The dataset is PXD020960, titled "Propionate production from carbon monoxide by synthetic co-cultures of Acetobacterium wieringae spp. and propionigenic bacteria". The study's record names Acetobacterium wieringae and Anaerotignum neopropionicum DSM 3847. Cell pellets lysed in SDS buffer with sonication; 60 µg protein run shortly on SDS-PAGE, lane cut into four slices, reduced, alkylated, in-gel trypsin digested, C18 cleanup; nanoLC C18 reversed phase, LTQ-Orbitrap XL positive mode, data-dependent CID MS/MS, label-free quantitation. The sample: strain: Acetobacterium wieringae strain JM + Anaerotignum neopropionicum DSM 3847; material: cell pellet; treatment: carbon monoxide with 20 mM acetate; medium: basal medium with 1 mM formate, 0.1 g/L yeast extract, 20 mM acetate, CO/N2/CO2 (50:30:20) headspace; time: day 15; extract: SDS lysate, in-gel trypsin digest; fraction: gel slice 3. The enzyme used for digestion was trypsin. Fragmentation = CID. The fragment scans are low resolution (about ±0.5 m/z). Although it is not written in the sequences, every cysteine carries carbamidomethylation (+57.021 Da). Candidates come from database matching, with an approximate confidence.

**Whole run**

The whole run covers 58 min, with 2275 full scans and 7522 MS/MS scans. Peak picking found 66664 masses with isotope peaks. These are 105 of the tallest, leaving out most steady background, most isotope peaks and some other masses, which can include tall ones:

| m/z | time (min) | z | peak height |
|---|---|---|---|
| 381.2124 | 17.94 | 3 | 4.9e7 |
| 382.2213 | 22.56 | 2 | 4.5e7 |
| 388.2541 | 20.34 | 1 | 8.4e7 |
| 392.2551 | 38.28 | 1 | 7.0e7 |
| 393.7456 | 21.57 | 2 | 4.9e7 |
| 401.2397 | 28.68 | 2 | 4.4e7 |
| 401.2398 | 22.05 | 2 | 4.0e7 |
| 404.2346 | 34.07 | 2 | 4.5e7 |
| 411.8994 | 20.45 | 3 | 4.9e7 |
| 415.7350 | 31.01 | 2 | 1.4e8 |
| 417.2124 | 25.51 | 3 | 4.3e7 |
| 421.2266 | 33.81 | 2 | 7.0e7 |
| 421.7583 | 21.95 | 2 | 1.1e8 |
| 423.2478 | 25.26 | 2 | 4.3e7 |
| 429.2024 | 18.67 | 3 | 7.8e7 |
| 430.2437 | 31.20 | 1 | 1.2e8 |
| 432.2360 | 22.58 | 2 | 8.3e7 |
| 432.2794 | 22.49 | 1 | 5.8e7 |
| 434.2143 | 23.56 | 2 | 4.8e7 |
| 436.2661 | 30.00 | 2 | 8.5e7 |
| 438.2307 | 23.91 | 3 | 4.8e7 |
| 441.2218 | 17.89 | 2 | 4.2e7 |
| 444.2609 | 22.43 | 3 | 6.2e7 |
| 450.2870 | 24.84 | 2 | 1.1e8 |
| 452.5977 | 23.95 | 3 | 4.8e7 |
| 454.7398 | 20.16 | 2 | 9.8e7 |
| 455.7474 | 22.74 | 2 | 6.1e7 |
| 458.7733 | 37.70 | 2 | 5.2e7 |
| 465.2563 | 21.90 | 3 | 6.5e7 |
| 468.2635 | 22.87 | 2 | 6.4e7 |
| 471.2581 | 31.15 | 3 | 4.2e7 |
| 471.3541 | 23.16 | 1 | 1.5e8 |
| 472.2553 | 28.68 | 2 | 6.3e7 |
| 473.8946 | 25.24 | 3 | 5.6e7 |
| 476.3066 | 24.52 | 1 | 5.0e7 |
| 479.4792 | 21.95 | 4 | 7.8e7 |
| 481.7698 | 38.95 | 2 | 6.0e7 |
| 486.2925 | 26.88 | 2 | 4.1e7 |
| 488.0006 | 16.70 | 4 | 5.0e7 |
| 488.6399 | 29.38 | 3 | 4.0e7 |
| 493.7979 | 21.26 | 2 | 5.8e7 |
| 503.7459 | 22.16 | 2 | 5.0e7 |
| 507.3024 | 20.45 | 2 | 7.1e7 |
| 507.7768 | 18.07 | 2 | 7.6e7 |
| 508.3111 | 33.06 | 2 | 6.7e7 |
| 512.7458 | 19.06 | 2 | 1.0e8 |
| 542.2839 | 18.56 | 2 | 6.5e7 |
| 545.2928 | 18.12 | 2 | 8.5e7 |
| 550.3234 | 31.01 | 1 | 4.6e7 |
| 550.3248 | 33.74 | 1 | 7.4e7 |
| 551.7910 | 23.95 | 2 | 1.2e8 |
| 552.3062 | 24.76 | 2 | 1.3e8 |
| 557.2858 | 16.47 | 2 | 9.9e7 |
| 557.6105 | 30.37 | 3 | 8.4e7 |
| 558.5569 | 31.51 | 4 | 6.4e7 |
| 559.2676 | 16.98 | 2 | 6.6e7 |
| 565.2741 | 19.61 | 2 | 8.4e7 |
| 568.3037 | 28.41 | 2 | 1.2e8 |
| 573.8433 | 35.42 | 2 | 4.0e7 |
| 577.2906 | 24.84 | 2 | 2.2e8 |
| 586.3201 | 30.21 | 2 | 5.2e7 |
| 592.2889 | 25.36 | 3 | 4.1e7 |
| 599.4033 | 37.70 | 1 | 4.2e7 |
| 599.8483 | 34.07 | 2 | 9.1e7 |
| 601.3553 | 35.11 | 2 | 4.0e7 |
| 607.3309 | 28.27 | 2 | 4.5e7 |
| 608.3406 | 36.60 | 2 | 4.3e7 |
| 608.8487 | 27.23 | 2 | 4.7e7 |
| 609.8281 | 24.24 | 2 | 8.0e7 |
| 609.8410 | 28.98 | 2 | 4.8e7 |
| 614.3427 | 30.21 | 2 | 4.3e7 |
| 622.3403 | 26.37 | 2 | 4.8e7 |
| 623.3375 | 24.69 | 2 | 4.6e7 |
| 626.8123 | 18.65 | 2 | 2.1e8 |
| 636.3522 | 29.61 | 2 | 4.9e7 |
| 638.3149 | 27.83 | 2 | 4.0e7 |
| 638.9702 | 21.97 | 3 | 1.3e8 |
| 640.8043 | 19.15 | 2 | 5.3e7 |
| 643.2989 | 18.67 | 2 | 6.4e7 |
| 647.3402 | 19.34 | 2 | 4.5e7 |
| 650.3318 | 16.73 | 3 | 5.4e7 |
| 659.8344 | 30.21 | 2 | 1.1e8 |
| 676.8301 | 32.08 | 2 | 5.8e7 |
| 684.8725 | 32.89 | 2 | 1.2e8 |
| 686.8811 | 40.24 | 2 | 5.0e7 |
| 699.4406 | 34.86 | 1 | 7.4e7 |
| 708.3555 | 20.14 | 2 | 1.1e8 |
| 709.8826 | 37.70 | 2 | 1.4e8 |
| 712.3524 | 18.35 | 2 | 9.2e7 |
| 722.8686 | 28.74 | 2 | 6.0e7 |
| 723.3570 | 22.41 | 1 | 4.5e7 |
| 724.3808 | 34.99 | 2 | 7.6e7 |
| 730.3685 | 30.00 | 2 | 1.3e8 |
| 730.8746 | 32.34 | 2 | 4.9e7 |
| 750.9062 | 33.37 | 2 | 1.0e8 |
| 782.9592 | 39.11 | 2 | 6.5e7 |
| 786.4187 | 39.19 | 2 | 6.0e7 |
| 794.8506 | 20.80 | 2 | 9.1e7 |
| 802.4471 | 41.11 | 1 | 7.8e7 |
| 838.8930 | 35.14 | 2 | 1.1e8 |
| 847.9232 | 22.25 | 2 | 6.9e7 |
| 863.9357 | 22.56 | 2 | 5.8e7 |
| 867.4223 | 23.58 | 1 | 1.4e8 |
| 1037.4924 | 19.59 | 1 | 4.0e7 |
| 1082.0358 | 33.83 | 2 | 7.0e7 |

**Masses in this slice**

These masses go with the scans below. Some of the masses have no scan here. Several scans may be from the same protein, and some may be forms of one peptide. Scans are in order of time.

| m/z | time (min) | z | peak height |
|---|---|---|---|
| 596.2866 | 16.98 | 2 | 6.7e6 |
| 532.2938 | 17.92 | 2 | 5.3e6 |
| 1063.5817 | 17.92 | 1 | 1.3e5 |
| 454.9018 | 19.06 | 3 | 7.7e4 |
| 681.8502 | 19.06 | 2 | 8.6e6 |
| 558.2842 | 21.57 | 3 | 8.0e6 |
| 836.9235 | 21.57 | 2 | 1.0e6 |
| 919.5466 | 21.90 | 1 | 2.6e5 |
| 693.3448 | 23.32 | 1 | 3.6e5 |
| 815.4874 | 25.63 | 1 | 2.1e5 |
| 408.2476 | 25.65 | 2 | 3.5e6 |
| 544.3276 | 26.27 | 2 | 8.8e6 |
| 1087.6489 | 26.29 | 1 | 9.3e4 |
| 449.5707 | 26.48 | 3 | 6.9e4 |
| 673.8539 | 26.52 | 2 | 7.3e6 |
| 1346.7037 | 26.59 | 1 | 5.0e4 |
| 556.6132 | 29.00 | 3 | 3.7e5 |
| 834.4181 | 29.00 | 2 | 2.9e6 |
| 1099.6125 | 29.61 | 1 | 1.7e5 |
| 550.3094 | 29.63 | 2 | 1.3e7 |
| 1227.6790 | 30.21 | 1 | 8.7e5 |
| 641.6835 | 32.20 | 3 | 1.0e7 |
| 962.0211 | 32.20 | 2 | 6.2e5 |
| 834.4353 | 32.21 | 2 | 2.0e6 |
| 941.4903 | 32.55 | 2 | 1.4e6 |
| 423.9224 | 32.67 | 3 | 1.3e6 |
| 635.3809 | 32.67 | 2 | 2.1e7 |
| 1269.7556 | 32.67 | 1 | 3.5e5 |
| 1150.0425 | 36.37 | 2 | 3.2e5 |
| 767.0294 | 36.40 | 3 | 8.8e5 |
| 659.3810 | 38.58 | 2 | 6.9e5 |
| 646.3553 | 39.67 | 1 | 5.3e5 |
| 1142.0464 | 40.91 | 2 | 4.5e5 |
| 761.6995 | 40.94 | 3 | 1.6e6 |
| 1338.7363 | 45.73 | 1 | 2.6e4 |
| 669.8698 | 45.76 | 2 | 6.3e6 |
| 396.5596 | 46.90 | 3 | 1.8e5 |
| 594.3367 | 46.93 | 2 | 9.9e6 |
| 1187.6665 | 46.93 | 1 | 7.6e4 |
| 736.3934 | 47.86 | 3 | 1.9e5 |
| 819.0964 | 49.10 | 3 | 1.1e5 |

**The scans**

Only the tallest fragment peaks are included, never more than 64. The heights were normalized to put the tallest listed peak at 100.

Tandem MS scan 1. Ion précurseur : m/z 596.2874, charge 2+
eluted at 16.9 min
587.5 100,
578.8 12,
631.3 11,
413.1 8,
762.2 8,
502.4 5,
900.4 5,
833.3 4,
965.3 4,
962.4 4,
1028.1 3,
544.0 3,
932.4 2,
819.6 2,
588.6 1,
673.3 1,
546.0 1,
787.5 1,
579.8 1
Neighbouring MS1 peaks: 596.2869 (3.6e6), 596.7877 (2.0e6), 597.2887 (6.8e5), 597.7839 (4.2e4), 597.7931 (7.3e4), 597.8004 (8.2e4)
Likeliest peptide: QTEAMENLQK
Probability: 0.99
Alternative assignments: -
From: Methyl-accepting chemotaxis protein 4 (mcp4_1, A0A136WIZ1, Anaerotignum neopropionicum)
Ions assigned:
587.5 parent-H2O 2+
631.3 y5
413.1 b4-NH3
762.2 y6
502.4 y4
900.4 b8-NH3
833.3 y7
962.4 y8
544.0 b5-NH3

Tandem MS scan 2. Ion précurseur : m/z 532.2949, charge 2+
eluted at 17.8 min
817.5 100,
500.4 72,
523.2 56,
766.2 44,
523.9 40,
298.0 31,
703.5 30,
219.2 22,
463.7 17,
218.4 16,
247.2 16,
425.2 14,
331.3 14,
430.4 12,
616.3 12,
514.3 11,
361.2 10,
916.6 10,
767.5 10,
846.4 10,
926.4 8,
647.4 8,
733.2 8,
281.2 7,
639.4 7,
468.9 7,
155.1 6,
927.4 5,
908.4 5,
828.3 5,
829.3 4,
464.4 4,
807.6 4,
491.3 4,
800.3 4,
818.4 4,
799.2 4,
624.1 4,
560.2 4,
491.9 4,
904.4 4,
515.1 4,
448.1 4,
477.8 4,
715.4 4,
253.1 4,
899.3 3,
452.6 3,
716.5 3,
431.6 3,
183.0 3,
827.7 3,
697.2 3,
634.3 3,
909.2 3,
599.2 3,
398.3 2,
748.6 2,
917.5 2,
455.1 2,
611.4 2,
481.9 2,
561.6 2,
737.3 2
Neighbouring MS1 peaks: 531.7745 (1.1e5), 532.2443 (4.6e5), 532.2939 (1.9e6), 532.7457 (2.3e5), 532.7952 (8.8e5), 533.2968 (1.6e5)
Likeliest peptide: M(+15.99)VNSSVVIAK
Probability: 0.99
Alternative assignments: -
From: Methyl-accepting chemotaxis protein 4 (mcp4_1, A0A136WIZ1, Anaerotignum neopropionicum)
Ions assigned:
817.5 y8
523.2 parent-H2O 2+
703.5 y7
219.2 a2
218.4 y2
247.2 b2
331.3 y3
430.4 y4
616.3 b6-H2O
361.2 b3
916.6 y9
846.4 b8
818.4 y8 isotope
448.1 b4
715.4 b7-H2O
634.3 b6
917.5 b9

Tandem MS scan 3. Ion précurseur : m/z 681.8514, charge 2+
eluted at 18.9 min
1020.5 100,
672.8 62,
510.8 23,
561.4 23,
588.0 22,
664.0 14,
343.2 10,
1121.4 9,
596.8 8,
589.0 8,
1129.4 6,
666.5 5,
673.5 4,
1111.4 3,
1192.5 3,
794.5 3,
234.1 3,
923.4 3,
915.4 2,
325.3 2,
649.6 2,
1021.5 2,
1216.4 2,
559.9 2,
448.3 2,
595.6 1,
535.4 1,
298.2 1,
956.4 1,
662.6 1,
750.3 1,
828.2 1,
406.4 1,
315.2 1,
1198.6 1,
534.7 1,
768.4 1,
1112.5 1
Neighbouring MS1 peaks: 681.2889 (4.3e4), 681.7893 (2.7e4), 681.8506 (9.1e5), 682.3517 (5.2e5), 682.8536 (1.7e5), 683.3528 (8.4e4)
Likeliest peptide: GIATPEQAM(+15.99)TISK
Probability: 0.99
Alternative assignments: -
From: Tryptophan synthase alpha chain (trpA, A0A5D0WXX5, Acetobacterium wieringae)
Ions assigned:
1020.5 y9
672.8 parent-H2O 2+
510.8 y9 2+
561.4 y10 2+
588.0 y11-H2O 2+
343.2 b4
1121.4 y10
596.8 y11 2+
1129.4 b11
666.5 y6
1111.4 b11-H2O
1192.5 y11
794.5 y7
234.1 y2
923.4 y8
915.4 b9
1021.5 y9 isotope
768.4 b8

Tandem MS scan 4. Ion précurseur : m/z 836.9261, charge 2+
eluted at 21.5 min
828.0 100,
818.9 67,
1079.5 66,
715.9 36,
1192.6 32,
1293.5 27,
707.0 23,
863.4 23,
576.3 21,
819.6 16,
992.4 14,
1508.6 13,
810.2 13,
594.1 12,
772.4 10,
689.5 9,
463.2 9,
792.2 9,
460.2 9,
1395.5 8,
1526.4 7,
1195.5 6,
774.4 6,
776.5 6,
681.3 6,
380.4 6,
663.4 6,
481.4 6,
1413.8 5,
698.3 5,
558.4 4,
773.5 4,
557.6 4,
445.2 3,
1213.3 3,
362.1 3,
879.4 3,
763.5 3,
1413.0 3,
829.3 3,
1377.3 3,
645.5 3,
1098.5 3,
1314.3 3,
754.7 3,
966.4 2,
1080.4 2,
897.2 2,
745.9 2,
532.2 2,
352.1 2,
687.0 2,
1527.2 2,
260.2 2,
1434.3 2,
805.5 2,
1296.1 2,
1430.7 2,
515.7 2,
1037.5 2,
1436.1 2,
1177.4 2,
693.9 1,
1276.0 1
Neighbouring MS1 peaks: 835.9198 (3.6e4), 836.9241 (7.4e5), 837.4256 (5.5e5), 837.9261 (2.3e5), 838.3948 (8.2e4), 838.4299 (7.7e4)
Likeliest peptide: EIHTLSESSNDTVIK
Probability: 0.99
Alternative assignments: -
From: Methyl-accepting chemotaxis protein 4 (mcp4_1, A0A136WIZ1, Anaerotignum neopropionicum)
Ions assigned:
828.0 parent-H2O 2+
1079.5 y10
715.9 y13 2+
1192.6 y11
1293.5 y12
707.0 y13-H2O 2+
863.4 y8
576.3 b5-H2O
992.4 y9
1508.6 b14-H2O
810.2 b7
594.1 b5
772.4 y14 2+
689.5 y6
463.2 b4-H2O
792.2 b7-H2O
460.2 y4
1395.5 b13-H2O
1195.5 b11-H2O
681.3 b6
663.4 b6-H2O
362.1 b3-H2O
879.4 b8-H2O
1098.5 b10
966.4 b9-H2O
352.1 a3
260.2 y2

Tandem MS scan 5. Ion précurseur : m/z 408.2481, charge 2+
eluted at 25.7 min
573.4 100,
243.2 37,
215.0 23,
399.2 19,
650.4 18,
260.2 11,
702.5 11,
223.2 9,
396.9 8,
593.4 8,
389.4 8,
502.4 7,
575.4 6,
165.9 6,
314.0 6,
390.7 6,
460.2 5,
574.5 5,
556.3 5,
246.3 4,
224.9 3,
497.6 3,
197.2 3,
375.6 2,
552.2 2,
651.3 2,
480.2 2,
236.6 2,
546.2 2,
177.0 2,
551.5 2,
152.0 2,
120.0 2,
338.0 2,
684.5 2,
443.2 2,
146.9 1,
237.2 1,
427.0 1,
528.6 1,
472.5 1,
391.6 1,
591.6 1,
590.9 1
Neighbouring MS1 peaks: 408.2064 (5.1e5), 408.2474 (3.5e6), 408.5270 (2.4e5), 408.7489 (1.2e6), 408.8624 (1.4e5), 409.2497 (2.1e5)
Likeliest peptide: LEAIEIK
Probability: 0.98
Alternative assignments: -
From: Clostridial hydrophobic W (FXB42_07875, A0A5D0WPG9, Acetobacterium wieringae)
Ions assigned:
573.4 y5
243.2 b2
399.2 parent-H2O 2+
260.2 y2
702.5 y6
389.4 y3
502.4 y4
574.5 y5 isotope
556.3 b5

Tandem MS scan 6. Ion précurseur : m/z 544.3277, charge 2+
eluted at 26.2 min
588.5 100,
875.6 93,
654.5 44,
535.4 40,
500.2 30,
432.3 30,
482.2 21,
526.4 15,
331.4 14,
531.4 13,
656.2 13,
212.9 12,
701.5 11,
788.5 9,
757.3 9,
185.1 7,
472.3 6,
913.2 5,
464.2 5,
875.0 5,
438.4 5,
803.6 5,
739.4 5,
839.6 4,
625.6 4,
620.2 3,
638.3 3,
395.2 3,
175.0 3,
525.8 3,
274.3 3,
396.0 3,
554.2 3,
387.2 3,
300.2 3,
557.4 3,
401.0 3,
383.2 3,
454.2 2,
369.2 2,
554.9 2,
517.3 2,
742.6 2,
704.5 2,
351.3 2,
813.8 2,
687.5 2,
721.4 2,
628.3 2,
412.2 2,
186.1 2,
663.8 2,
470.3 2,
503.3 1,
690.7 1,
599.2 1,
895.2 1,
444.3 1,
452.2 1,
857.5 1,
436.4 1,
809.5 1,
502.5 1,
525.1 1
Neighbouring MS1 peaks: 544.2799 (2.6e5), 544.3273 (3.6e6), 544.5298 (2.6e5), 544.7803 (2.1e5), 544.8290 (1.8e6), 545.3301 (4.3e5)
Likeliest peptide: LVSSLGVTGVR
Probability: 0.99
Alternative assignments: -
From: Tryptophan synthase alpha chain (trpA, A0A5D0WXX5, Acetobacterium wieringae)
Ions assigned:
588.5 y6
875.6 y9
535.4 parent-H2O 2+
500.2 b5
432.3 y4
482.2 b5-H2O
331.4 y3
531.4 y5
656.2 b7
212.9 b2
701.5 y7
788.5 y8
757.3 b8
185.1 a2
438.4 y9 2+
739.4 b8-H2O
638.3 b7-H2O
175.0 y1
274.3 y2
387.2 b4
300.2 b3
557.4 b6
369.2 b4-H2O

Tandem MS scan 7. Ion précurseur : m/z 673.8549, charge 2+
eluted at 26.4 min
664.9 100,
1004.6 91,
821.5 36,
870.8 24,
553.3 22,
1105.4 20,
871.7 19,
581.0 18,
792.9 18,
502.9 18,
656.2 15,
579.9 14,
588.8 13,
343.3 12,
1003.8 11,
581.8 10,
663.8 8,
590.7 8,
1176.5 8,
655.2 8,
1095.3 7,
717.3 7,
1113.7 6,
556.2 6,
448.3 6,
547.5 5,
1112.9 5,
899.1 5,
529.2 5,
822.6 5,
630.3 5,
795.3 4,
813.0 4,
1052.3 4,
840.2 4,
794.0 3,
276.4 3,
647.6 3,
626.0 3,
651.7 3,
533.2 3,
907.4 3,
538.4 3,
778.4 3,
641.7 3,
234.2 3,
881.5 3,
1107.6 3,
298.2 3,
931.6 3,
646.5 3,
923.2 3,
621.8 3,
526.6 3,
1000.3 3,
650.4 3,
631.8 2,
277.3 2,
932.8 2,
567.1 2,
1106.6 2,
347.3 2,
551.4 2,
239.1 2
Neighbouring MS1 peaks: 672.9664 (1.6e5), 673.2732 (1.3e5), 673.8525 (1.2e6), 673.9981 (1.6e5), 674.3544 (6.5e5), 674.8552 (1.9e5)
Relative to scan 3, this peptide measures about 15.99 Da lighter. The peaks in common include scan 3's b4 and y2. Moved by the same mass: that scan's b11 to 1113.7, y6 to 650.4, y7 to 778.4, y8 to 907.4, y9 to 1004.6.
Likeliest peptide: GIATPEQAMTISK
Probability: 0.99
Alternative assignments: -
From: Tryptophan synthase alpha chain (trpA, A0A5D0WXX5, Acetobacterium wieringae)
Ions assigned:
664.9 parent-H2O 2+
1004.6 y9
553.3 y10 2+
1105.4 y10
502.9 y9 2+
579.9 y11-H2O 2+
588.8 y11 2+
343.3 b4
1113.7 b11
448.3 y4
907.4 y8
778.4 y7
234.2 y2
881.5 b9-H2O
650.4 y6
1106.6 y10 isotope
347.3 y3
551.4 b6-H2O

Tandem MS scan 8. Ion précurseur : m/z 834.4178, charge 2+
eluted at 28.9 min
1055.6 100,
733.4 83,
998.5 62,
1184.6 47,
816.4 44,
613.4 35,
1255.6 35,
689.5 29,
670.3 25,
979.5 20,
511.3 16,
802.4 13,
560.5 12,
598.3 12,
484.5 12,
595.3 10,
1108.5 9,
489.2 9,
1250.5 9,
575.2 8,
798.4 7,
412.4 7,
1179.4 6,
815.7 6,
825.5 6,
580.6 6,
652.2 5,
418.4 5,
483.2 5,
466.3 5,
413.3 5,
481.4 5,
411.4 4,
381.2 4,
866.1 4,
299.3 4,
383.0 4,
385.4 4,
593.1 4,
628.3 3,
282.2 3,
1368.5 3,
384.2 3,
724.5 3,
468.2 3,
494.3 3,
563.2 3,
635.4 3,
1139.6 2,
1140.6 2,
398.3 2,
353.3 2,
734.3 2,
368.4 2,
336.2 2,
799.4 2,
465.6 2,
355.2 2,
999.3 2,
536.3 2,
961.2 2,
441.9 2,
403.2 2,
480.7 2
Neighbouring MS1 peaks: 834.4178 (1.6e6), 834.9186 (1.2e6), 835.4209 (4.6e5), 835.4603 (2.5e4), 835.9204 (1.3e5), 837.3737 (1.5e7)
Likeliest peptide: SDPIAEGPVIEAANER
Probability: 0.99
Alternative assignments: -
From: Tryptophan synthase alpha chain (trpA, A0A5D0WXX5, Acetobacterium wieringae)
Ions assigned:
1055.6 y10
733.4 y14 2+
998.5 y9
1184.6 y11
613.4 b6
1255.6 y12
689.5 y6
670.3 b7
979.5 b10
802.4 y7
560.5 y5
484.5 b5
595.3 b6-H2O
1108.5 b11
489.2 y4
1250.5 b13
1179.4 b12
825.5 parent-H2O 2+
652.2 b7-H2O
418.4 y3
466.3 b5-H2O
628.3 y12 2+
282.2 b3-H2O

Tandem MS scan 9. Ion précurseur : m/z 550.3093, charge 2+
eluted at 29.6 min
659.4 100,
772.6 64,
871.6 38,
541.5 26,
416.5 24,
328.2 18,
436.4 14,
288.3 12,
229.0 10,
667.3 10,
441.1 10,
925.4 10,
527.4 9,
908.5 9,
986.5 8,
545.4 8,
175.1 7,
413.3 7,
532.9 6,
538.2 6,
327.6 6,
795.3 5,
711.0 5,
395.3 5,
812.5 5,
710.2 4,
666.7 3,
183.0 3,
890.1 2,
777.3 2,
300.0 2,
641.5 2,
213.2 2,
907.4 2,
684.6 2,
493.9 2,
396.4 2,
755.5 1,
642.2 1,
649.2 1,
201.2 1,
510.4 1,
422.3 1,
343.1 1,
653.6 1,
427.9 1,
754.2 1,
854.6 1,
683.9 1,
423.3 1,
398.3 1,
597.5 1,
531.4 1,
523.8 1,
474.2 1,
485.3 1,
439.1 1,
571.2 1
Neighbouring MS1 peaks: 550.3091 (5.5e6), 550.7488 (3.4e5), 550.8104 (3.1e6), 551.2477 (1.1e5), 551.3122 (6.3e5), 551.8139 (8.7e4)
Likeliest peptide: IDVLNEQIR
Probability: 0.99
Alternative assignments: -
From: Methyl-accepting chemotaxis protein 4 (mcp4_1, A0A136WIZ1, Anaerotignum neopropionicum)
Ions assigned:
659.4 y5
772.6 y6
871.6 y7
541.5 parent-H2O 2+
416.5 y3
328.2 b3
436.4 y7 2+
288.3 y2
229.0 b2
667.3 b6-NH3
441.1 b4
925.4 b8
527.4 y4-H2O or a5
908.5 b8-NH3
986.5 y8
545.4 y4
175.1 y1
413.3 a4
538.2 b5-NH3
795.3 b7-NH3
812.5 b7

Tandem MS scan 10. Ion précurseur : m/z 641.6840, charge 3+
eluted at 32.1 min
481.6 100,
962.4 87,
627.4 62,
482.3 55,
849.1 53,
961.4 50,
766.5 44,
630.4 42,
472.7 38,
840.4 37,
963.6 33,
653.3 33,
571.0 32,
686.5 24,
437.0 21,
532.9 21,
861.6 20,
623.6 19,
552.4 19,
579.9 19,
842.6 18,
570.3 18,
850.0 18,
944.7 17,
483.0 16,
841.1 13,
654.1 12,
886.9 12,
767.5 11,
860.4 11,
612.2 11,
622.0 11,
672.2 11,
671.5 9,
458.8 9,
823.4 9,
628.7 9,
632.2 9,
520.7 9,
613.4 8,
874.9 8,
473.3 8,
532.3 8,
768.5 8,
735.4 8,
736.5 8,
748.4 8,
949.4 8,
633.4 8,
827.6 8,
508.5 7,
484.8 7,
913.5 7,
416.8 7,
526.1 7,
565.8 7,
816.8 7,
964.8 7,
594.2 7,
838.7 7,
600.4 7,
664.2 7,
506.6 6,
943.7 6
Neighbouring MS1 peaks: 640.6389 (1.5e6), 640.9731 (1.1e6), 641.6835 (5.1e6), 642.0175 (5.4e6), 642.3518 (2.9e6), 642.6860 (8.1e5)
Likeliest peptide: IIAEHGPAATPVLTDYVR
Probability: 0.90
Alternative assignments: -
From: Tryptophan synthase alpha chain (trpA, A0A5D0WXX5, Acetobacterium wieringae)
Ions assigned:
481.6 b10 2+ or y8 2+
962.4 y8
849.1 y16 2+
961.4 b10
766.5 y6
963.6 y8 isotope
653.3 y5
686.5 b14 2+
552.4 y4
654.1 y5 isotope
767.5 y6 isotope
860.4 b9
874.9 b17 2+
532.3 y9 2+
748.4 y6-H2O

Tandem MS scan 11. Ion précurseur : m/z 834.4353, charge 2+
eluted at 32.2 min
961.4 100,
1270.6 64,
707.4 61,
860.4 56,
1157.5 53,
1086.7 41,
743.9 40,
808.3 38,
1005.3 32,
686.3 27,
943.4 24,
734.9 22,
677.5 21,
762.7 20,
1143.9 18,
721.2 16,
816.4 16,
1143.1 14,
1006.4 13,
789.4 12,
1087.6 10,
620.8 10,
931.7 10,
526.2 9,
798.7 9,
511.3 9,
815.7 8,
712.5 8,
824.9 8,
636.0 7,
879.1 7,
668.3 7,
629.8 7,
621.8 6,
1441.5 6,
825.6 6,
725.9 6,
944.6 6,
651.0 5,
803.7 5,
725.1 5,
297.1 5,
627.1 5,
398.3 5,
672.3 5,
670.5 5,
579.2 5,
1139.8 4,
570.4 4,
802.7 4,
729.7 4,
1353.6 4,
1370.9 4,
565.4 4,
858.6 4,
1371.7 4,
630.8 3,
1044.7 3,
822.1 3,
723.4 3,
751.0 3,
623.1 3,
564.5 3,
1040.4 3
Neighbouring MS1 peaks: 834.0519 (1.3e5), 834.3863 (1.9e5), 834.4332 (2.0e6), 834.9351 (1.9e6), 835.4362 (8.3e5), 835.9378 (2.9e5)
Relative to scan 10, this peptide measures about 255.17 Da lighter. Shared peaks include that scan's b9 and b10. Shifted by that mass, divided by the ion's charge: that scan's y4 to 297.1 (y2 here), y6 to 511.3 (y4 here), y8 to 707.4 (y6 here), y16 2+ to 721.2 (y14 2+ here).
Likeliest peptide: IIAEHGPAATPVLTDY
Probability: 0.99
Alternative assignments: -
From: Tryptophan synthase alpha chain (trpA, A0A5D0WXX5, Acetobacterium wieringae)
Ions assigned:
961.4 b10
1270.6 b13
707.4 y6
860.4 b9
1157.5 b12
743.9 b15 2+
808.3 y7
943.4 b10-H2O
734.9 b15-H2O 2+
721.2 y14 2+
789.4 b8
511.3 y4
712.5 y14-H2O 2+
1441.5 y14
944.6 b10-H2O isotope
297.1 y2
1371.7 b14
1040.4 b11-H2O

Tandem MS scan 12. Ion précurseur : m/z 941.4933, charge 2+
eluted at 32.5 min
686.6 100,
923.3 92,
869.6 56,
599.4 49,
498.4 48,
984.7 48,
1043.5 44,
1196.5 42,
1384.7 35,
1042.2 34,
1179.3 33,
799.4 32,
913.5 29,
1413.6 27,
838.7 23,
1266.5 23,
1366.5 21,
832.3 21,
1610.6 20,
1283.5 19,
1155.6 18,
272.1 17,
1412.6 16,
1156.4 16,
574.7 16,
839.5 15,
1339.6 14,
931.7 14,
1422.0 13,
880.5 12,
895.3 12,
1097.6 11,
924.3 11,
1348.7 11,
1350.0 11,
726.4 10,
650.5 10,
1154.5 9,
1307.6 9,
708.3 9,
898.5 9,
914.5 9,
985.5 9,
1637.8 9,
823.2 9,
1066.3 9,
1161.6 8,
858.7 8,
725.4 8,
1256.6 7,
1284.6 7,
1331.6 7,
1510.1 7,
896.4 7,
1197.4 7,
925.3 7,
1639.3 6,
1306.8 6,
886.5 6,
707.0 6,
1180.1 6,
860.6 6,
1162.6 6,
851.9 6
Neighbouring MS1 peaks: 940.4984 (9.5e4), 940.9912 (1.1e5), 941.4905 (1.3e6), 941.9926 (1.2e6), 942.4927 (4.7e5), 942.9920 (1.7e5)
Likeliest peptide: GCHLGTVLGGQILDSQPK selected as M+2
Probability: 0.60
Alternative assignments: -
From: Methyl-accepting chemotaxis protein 4 (mcp4_1, A0A136WIZ1, Anaerotignum neopropionicum), if the peptide is right
Ions assigned:
1042.2 y10
832.3 y16 2+
1155.6 y11
1412.6 y14
931.7 parent-H2O 2+
1422.0 b14
895.3 b9
725.4 b7
896.4 b9 isotope
1306.8 b13
707.0 y14 2+

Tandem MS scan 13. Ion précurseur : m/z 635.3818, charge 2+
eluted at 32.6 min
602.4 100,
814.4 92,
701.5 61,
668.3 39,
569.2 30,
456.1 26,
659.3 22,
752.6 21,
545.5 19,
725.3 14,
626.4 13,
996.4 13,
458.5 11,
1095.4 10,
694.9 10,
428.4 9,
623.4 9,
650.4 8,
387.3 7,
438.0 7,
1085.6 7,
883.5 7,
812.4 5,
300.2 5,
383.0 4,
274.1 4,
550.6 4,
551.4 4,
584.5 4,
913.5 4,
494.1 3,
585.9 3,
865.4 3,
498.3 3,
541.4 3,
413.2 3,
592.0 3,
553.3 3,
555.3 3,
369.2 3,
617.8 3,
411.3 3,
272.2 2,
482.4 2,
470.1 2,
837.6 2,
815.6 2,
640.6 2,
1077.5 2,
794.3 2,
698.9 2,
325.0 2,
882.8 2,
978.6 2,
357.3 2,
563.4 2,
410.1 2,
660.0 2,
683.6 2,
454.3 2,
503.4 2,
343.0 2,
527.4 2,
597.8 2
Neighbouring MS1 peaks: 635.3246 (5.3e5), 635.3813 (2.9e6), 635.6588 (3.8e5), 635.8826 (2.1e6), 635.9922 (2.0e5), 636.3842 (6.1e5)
Likeliest peptide: LADGVIVGSAIVR
Probability: 0.99
Alternative assignments: -
From: Tryptophan synthase alpha chain (trpA, A0A5D0WXX5, Acetobacterium wieringae)
Ions assigned:
602.4 y6
814.4 y8
701.5 y7
668.3 b7
569.2 b6
456.1 b5
545.5 y5
725.3 b8
626.4 parent-H2O 2+
996.4 b11
458.5 y4
428.4 a5
650.4 b7-H2O
387.3 y3
1085.6 y11
883.5 b10
812.4 b9
300.2 b3
274.1 y2
913.5 y9
865.4 b10-H2O
369.2 y3-H2O
272.2 a3
815.6 y8 isotope
1077.5 b12-H2O
978.6 b11-H2O

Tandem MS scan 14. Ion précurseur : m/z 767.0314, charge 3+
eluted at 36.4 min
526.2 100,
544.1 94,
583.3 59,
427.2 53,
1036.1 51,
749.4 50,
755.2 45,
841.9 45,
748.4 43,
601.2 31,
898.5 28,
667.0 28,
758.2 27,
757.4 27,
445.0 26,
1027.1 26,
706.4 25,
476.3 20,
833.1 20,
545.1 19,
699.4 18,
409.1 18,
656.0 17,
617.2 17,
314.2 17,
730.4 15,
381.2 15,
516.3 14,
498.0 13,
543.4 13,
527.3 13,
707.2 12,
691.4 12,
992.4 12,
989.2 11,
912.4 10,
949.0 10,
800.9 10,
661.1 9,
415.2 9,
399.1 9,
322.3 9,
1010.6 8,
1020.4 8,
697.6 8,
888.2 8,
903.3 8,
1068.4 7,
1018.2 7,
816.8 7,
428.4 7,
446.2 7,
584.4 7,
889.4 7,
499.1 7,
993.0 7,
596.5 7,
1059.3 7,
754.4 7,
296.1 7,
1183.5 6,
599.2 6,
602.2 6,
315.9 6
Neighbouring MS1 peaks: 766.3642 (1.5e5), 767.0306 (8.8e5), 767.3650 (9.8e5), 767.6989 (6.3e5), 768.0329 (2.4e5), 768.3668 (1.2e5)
Likeliest peptide: DISSTIGTLTGSAQEM(+15.99)SQSQNK
Probability: 0.90
Alternative assignments: -
From: Methyl-accepting chemotaxis protein 4 (mcp4_1, A0A136WIZ1, Anaerotignum neopropionicum)
Ions assigned:
1036.1 y20 2+
841.9 y16 2+
898.5 y17 2+
667.0 b14 2+
757.4 b8-H2O
1027.1 y20-H2O 2+
706.4 y13 2+
476.3 y4
656.0 y12 2+
617.2 b6
691.4 y6
992.4 y19 2+
912.4 b18 2+
949.0 y18 2+
599.2 b6-H2O

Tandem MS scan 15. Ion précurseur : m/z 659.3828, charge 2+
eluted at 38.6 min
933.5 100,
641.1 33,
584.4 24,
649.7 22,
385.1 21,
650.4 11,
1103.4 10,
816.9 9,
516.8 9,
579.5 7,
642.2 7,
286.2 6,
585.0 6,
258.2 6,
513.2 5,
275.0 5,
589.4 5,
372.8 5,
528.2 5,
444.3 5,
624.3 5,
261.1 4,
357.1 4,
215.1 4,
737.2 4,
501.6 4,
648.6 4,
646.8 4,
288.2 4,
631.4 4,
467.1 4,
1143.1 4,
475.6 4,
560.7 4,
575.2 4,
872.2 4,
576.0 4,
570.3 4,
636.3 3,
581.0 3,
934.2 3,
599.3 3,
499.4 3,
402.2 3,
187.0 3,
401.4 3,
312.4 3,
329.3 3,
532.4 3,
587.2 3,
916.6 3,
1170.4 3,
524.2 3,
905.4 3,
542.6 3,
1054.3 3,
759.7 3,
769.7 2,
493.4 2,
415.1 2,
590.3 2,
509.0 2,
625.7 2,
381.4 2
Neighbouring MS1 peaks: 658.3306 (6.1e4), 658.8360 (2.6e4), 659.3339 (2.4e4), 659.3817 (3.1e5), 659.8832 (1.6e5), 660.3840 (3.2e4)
Likeliest peptide: TIAVPVFGSGITR
Probability: 0.75
Alternative assignments: -
From: EF-hand domain-containing protein (FXB42_11955, A0A5D0WJJ3, Acetobacterium wieringae), if the peptide is right
Ions assigned:
933.5 y9
385.1 b4
650.4 parent-H2O 2+
1103.4 y11
516.8 y10 2+
286.2 b3
215.1 b2
737.2 y7
187.0 a2

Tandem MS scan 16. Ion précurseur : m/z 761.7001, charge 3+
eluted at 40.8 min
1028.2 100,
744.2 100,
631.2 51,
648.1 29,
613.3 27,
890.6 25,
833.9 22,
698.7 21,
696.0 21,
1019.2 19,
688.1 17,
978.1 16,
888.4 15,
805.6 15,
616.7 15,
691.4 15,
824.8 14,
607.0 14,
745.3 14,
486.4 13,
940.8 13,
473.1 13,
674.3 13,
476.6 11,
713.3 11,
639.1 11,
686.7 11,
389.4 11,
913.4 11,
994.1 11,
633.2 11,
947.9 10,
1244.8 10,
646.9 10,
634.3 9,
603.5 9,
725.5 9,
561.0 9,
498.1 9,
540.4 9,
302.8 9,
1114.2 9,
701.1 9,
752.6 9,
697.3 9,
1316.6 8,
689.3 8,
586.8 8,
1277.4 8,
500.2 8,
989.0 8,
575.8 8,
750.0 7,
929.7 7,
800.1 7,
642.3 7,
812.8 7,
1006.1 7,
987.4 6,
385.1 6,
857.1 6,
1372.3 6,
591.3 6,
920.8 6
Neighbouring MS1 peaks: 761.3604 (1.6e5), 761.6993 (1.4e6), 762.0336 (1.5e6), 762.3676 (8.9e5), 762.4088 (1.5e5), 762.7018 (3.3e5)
Relative to scan 14, this peptide measures about 15.99 Da lighter. Shared peaks include scan 14's y6. Moved by the same mass, divided by the ion's charge: scan 14's y12 2+ to 648.1, y13 2+ to 698.7, y16 2+ to 833.9, y17 2+ to 890.6, y20 2+ to 1028.2.
Likeliest peptide: DISSTIGTLTGSAQEMSQSQNK
Probability: 0.99
Alternative assignments: -
From: Methyl-accepting chemotaxis protein 4 (mcp4_1, A0A136WIZ1, Anaerotignum neopropionicum)
Ions assigned:
1028.2 y20 2+
648.1 y12 2+
890.6 y17 2+
833.9 y16 2+
698.7 y13 2+
888.4 b9
805.6 y15 2+
691.4 y6
674.3 b7
389.4 y3
947.9 b19 2+
540.4 y9 2+
302.8 y5 2+
575.8 y10 2+
385.1 b4-H2O

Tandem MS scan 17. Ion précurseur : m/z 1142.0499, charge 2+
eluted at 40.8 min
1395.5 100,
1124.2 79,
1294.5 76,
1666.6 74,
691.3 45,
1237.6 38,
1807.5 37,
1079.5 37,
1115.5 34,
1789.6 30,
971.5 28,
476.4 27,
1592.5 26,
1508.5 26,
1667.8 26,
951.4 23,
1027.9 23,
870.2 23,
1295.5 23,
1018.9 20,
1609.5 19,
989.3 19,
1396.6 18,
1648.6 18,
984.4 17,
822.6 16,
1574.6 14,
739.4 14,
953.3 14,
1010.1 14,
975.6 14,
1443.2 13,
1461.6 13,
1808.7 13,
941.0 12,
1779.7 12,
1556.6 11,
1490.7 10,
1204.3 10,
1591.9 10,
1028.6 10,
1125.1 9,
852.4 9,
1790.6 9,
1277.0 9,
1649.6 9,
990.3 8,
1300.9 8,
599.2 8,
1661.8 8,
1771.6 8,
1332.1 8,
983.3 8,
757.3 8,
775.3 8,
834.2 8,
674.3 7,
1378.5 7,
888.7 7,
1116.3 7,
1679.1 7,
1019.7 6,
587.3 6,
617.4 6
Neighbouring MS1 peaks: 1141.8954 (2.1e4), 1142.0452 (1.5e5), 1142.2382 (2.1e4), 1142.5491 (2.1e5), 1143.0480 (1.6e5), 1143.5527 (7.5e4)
Same neutral mass as scan 16, at another charge and at about the same time. Recurring here: that scan's y6, y16 2+ and y20 2+.
Likeliest peptide: DISSTIGTLTGSAQEMSQSQNK
Probability: 0.99
Alternative assignments: -
From: Methyl-accepting chemotaxis protein 4 (mcp4_1, A0A136WIZ1, Anaerotignum neopropionicum)
Ions assigned:
1395.5 y13
1294.5 y12
1666.6 y16
691.3 y6
1237.6 y11
1807.5 b18
1079.5 y9
1115.5 b12-H2O
1789.6 b18-H2O
971.5 b10-H2O
1592.5 b16 or y15-NH3
1508.5 y14
1667.8 y16 isotope
951.4 y8
1027.9 y20 2+
870.2 b9-H2O
1295.5 y12 isotope
1609.5 y15
989.3 b10
1396.6 y13 isotope
1648.6 y16-H2O
984.4 y19 2+
1574.6 b16-H2O
975.6 y19-H2O 2+
1461.6 b15
1808.7 b18 isotope
941.0 y18 2+
1779.7 y17
1204.3 b13
1790.6 b18-H2O isotope
1649.6 y16-H2O isotope
990.3 b10 isotope
599.2 b6-H2O
1661.8 b17-H2O
757.3 b8-H2O
775.3 b8
834.2 y16 2+
1378.5 y13-NH3
1116.3 b12-H2O isotope
587.3 y5-NH3
617.4 b6

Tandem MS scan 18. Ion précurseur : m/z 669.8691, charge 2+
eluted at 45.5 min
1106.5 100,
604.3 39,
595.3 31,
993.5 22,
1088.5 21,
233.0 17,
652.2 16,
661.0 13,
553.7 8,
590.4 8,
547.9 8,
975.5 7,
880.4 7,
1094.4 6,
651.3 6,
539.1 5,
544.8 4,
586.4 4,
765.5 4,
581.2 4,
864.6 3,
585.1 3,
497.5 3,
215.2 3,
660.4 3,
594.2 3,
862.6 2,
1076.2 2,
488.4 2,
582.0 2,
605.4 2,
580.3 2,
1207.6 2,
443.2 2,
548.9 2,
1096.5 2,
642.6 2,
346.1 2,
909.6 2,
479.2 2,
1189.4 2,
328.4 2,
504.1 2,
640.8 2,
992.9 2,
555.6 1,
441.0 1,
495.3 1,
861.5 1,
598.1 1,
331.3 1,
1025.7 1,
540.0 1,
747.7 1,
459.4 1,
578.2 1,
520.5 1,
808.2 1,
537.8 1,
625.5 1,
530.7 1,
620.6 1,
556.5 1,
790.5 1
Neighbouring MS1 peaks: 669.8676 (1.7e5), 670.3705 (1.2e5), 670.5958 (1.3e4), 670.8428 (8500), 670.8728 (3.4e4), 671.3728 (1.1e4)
Likeliest peptide: ELAGSHGLDLITL
Probability: 0.99
Alternative assignments: -
From: Tryptophan synthase alpha chain (trpA, A0A5D0WXX5, Acetobacterium wieringae)
Ions assigned:
1106.5 b11
604.3 b12 2+
595.3 b6
993.5 b10
1088.5 b11-H2O
233.0 y2
652.2 b7
661.0 parent-H2O 2+
553.7 b11 2+
975.5 b10-H2O
880.4 b9
765.5 b8
497.5 b10 2+

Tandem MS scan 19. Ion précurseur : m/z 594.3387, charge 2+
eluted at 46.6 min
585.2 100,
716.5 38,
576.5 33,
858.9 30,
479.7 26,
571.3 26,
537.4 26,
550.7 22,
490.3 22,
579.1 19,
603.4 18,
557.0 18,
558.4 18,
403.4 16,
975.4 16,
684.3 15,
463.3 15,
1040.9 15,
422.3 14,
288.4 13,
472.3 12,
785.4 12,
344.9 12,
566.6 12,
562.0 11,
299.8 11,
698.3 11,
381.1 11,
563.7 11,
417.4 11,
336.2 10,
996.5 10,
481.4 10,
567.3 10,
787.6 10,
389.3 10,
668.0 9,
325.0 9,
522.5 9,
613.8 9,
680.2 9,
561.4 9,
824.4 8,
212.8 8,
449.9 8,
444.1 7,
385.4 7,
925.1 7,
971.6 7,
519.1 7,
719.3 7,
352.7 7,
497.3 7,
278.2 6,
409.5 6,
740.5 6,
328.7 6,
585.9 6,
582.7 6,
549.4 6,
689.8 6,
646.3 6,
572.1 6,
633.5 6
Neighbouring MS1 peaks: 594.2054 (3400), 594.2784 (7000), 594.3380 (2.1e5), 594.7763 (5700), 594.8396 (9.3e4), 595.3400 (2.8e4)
Likeliest peptide: TDLAAIISDIR
Probability: 0.99
Alternative assignments: -
From: Tryptophan synthase alpha chain (trpA, A0A5D0WXX5, Acetobacterium wieringae)
Ions assigned:
716.5 y6
858.9 y8
490.3 y4
603.4 y5
403.4 y3
288.4 y2
472.3 b5
785.4 b8
567.3 b6-H2O
787.6 y7
971.6 y9

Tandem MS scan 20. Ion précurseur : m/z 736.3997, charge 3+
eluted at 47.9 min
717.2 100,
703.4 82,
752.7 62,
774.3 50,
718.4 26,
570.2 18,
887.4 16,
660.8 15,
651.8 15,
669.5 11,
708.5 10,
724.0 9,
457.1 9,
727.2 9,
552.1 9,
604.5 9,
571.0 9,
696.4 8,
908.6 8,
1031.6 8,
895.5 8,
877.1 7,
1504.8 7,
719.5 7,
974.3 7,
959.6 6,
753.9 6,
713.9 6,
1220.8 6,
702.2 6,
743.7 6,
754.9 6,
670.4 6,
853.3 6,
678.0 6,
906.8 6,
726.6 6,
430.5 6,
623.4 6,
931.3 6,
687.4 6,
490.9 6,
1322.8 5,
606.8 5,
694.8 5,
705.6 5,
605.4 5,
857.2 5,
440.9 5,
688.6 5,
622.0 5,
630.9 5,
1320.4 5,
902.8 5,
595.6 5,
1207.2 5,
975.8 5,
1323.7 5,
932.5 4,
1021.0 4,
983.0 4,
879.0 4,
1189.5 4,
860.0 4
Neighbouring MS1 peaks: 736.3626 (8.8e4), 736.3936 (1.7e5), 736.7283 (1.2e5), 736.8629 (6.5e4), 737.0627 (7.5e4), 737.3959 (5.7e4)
Likeliest peptide: ELAGSHGLDLITLIAPTSQDR
Probability: 0.99
Alternative assignments: -
From: Tryptophan synthase alpha chain (trpA, A0A5D0WXX5, Acetobacterium wieringae)
Ions assigned:
717.2 b14 2+
703.4 y6
752.7 b15 2+
774.3 y7
887.4 y8
660.8 b13 2+
651.8 b13-H2O 2+
708.5 b14-H2O 2+
604.5 b12 2+
895.5 b18 2+
1504.8 b15
959.6 b19 2+
983.0 y19 2+
1189.5 b12-H2O

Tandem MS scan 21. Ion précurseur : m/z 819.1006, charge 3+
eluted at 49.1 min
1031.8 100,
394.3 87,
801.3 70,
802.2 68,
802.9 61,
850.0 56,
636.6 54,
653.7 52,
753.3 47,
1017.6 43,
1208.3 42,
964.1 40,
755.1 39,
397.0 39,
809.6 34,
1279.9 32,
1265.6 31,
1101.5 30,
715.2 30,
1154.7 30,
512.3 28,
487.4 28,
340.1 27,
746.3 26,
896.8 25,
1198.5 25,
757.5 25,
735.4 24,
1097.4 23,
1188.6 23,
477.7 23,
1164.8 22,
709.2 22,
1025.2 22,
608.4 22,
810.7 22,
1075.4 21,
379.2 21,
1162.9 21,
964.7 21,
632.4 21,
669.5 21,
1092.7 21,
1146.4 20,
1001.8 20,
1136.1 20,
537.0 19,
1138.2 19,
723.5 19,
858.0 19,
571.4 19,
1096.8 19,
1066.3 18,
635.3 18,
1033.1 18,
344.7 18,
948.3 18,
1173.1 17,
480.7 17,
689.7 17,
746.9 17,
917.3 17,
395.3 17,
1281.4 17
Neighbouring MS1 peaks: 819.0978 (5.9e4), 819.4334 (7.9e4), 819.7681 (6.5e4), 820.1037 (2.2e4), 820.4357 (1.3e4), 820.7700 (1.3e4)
Likeliest peptide: AIVIDNEPIGSVGLLLQDDVSCK
Probability: 0.99
Alternative assignments: -
From: GNAT family N-acetyltransferase (ydaF_2, A0A1F2PK56, Acetobacterium wieringae)
Ions assigned:
1031.8 b20 2+
802.9 b16 2+
1208.3 b12
964.1 y8
755.1 b7
397.0 b4
1265.6 b13
1154.7 b22 2+
746.3 b15 2+ or y14 2+
1136.1 y21 2+
858.0 b17-H2O 2+
948.3 b9-NH3
689.7 b14 2+

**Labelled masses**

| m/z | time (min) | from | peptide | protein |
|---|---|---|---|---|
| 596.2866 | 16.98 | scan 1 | QTEAMENLQK | Methyl-accepting chemotaxis protein 4 (A0A136WIZ1) |
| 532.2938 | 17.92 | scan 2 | M(+15.99)VNSSVVIAK | Methyl-accepting chemotaxis protein 4 (A0A136WIZ1) |
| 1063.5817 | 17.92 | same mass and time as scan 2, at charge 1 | M(+15.99)VNSSVVIAK | Methyl-accepting chemotaxis protein 4 (A0A136WIZ1) |
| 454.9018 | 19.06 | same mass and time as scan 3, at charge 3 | GIATPEQAM(+15.99)TISK | trpA |
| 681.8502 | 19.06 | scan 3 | GIATPEQAM(+15.99)TISK | trpA |
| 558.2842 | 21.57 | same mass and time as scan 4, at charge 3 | EIHTLSESSNDTVIK | Methyl-accepting chemotaxis protein 4 (A0A136WIZ1) |
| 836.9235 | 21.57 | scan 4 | EIHTLSESSNDTVIK | Methyl-accepting chemotaxis protein 4 (A0A136WIZ1) |
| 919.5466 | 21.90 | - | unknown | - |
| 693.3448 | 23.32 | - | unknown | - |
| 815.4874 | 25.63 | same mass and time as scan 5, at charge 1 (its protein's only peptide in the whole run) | LEAIEIK | Clostridial hydrophobic W (A0A5D0WPG9) (rests on one peptide) |
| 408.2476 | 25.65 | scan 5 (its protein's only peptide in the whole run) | LEAIEIK | Clostridial hydrophobic W (A0A5D0WPG9) (rests on one peptide) |
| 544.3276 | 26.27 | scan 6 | LVSSLGVTGVR | trpA |
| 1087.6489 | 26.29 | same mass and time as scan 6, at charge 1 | LVSSLGVTGVR | trpA |
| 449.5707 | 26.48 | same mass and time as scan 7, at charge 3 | GIATPEQAMTISK | trpA |
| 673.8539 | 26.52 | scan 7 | GIATPEQAMTISK | trpA |
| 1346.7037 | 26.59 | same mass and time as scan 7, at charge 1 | GIATPEQAMTISK | trpA |
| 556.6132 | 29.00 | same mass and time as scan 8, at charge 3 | SDPIAEGPVIEAANER | trpA |
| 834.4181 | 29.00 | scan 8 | SDPIAEGPVIEAANER | trpA |
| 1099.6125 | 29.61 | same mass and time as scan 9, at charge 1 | IDVLNEQIR | Methyl-accepting chemotaxis protein 4 (A0A136WIZ1) |
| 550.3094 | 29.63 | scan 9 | IDVLNEQIR | Methyl-accepting chemotaxis protein 4 (A0A136WIZ1) |
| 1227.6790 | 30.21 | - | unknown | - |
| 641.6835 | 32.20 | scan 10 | IIAEHGPAATPVLTDYVR | trpA |
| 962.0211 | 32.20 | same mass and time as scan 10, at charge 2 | IIAEHGPAATPVLTDYVR | trpA |
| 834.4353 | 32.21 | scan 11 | IIAEHGPAATPVLTDY | trpA |
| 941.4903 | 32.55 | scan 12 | GCHLGTVLGGQILDSQPK selected as M+2 (uncertain) | Methyl-accepting chemotaxis protein 4 (A0A136WIZ1), if the peptide is right |
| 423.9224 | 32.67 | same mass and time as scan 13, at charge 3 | LADGVIVGSAIVR | trpA |
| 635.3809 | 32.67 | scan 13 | LADGVIVGSAIVR | trpA |
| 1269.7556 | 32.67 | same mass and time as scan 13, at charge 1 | LADGVIVGSAIVR | trpA |
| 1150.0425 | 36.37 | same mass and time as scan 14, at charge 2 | DISSTIGTLTGSAQEM(+15.99)SQSQNK | Methyl-accepting chemotaxis protein 4 (A0A136WIZ1) |
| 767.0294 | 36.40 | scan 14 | DISSTIGTLTGSAQEM(+15.99)SQSQNK | Methyl-accepting chemotaxis protein 4 (A0A136WIZ1) |
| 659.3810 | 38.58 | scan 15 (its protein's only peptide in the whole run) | TIAVPVFGSGITR (uncertain) | EF-hand domain-containing protein (A0A5D0WJJ3), if the peptide is right (rests on one peptide) |
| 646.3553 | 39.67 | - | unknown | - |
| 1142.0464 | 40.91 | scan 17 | DISSTIGTLTGSAQEMSQSQNK | Methyl-accepting chemotaxis protein 4 (A0A136WIZ1) |
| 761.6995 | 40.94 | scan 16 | DISSTIGTLTGSAQEMSQSQNK | Methyl-accepting chemotaxis protein 4 (A0A136WIZ1) |
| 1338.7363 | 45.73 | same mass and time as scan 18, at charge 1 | ELAGSHGLDLITL | trpA |
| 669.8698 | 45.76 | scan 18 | ELAGSHGLDLITL | trpA |
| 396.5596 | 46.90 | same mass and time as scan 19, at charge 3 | TDLAAIISDIR | trpA |
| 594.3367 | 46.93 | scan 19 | TDLAAIISDIR | trpA |
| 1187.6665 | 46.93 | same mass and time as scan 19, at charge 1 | TDLAAIISDIR | trpA |
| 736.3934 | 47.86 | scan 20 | ELAGSHGLDLITLIAPTSQDR | trpA |
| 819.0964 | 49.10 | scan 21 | AIVIDNEPIGSVGLLLQDDVSCK | GNAT family N-acetyltransferase (A0A1F2PK56) |

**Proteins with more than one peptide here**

- Scans 1, 2, 4, 9, 14, 16 and 17: 5 peptides of Methyl-accepting chemotaxis protein 4 (mcp4_1, A0A136WIZ1, Anaerotignum neopropionicum). These scans cover residues 198-219, 275-298 and 318-337 of its 344 residues. Scan 12 may belong here too.
- Scans 3, 6, 7, 8, 10, 11, 13, 18, 19 and 20: 9 peptides of Tryptophan synthase alpha chain (trpA, A0A5D0WXX5, Acetobacterium wieringae). These scans cover residues 58-73, 143-163, 177-187, 192-202 and 214-257 of its 264 residues.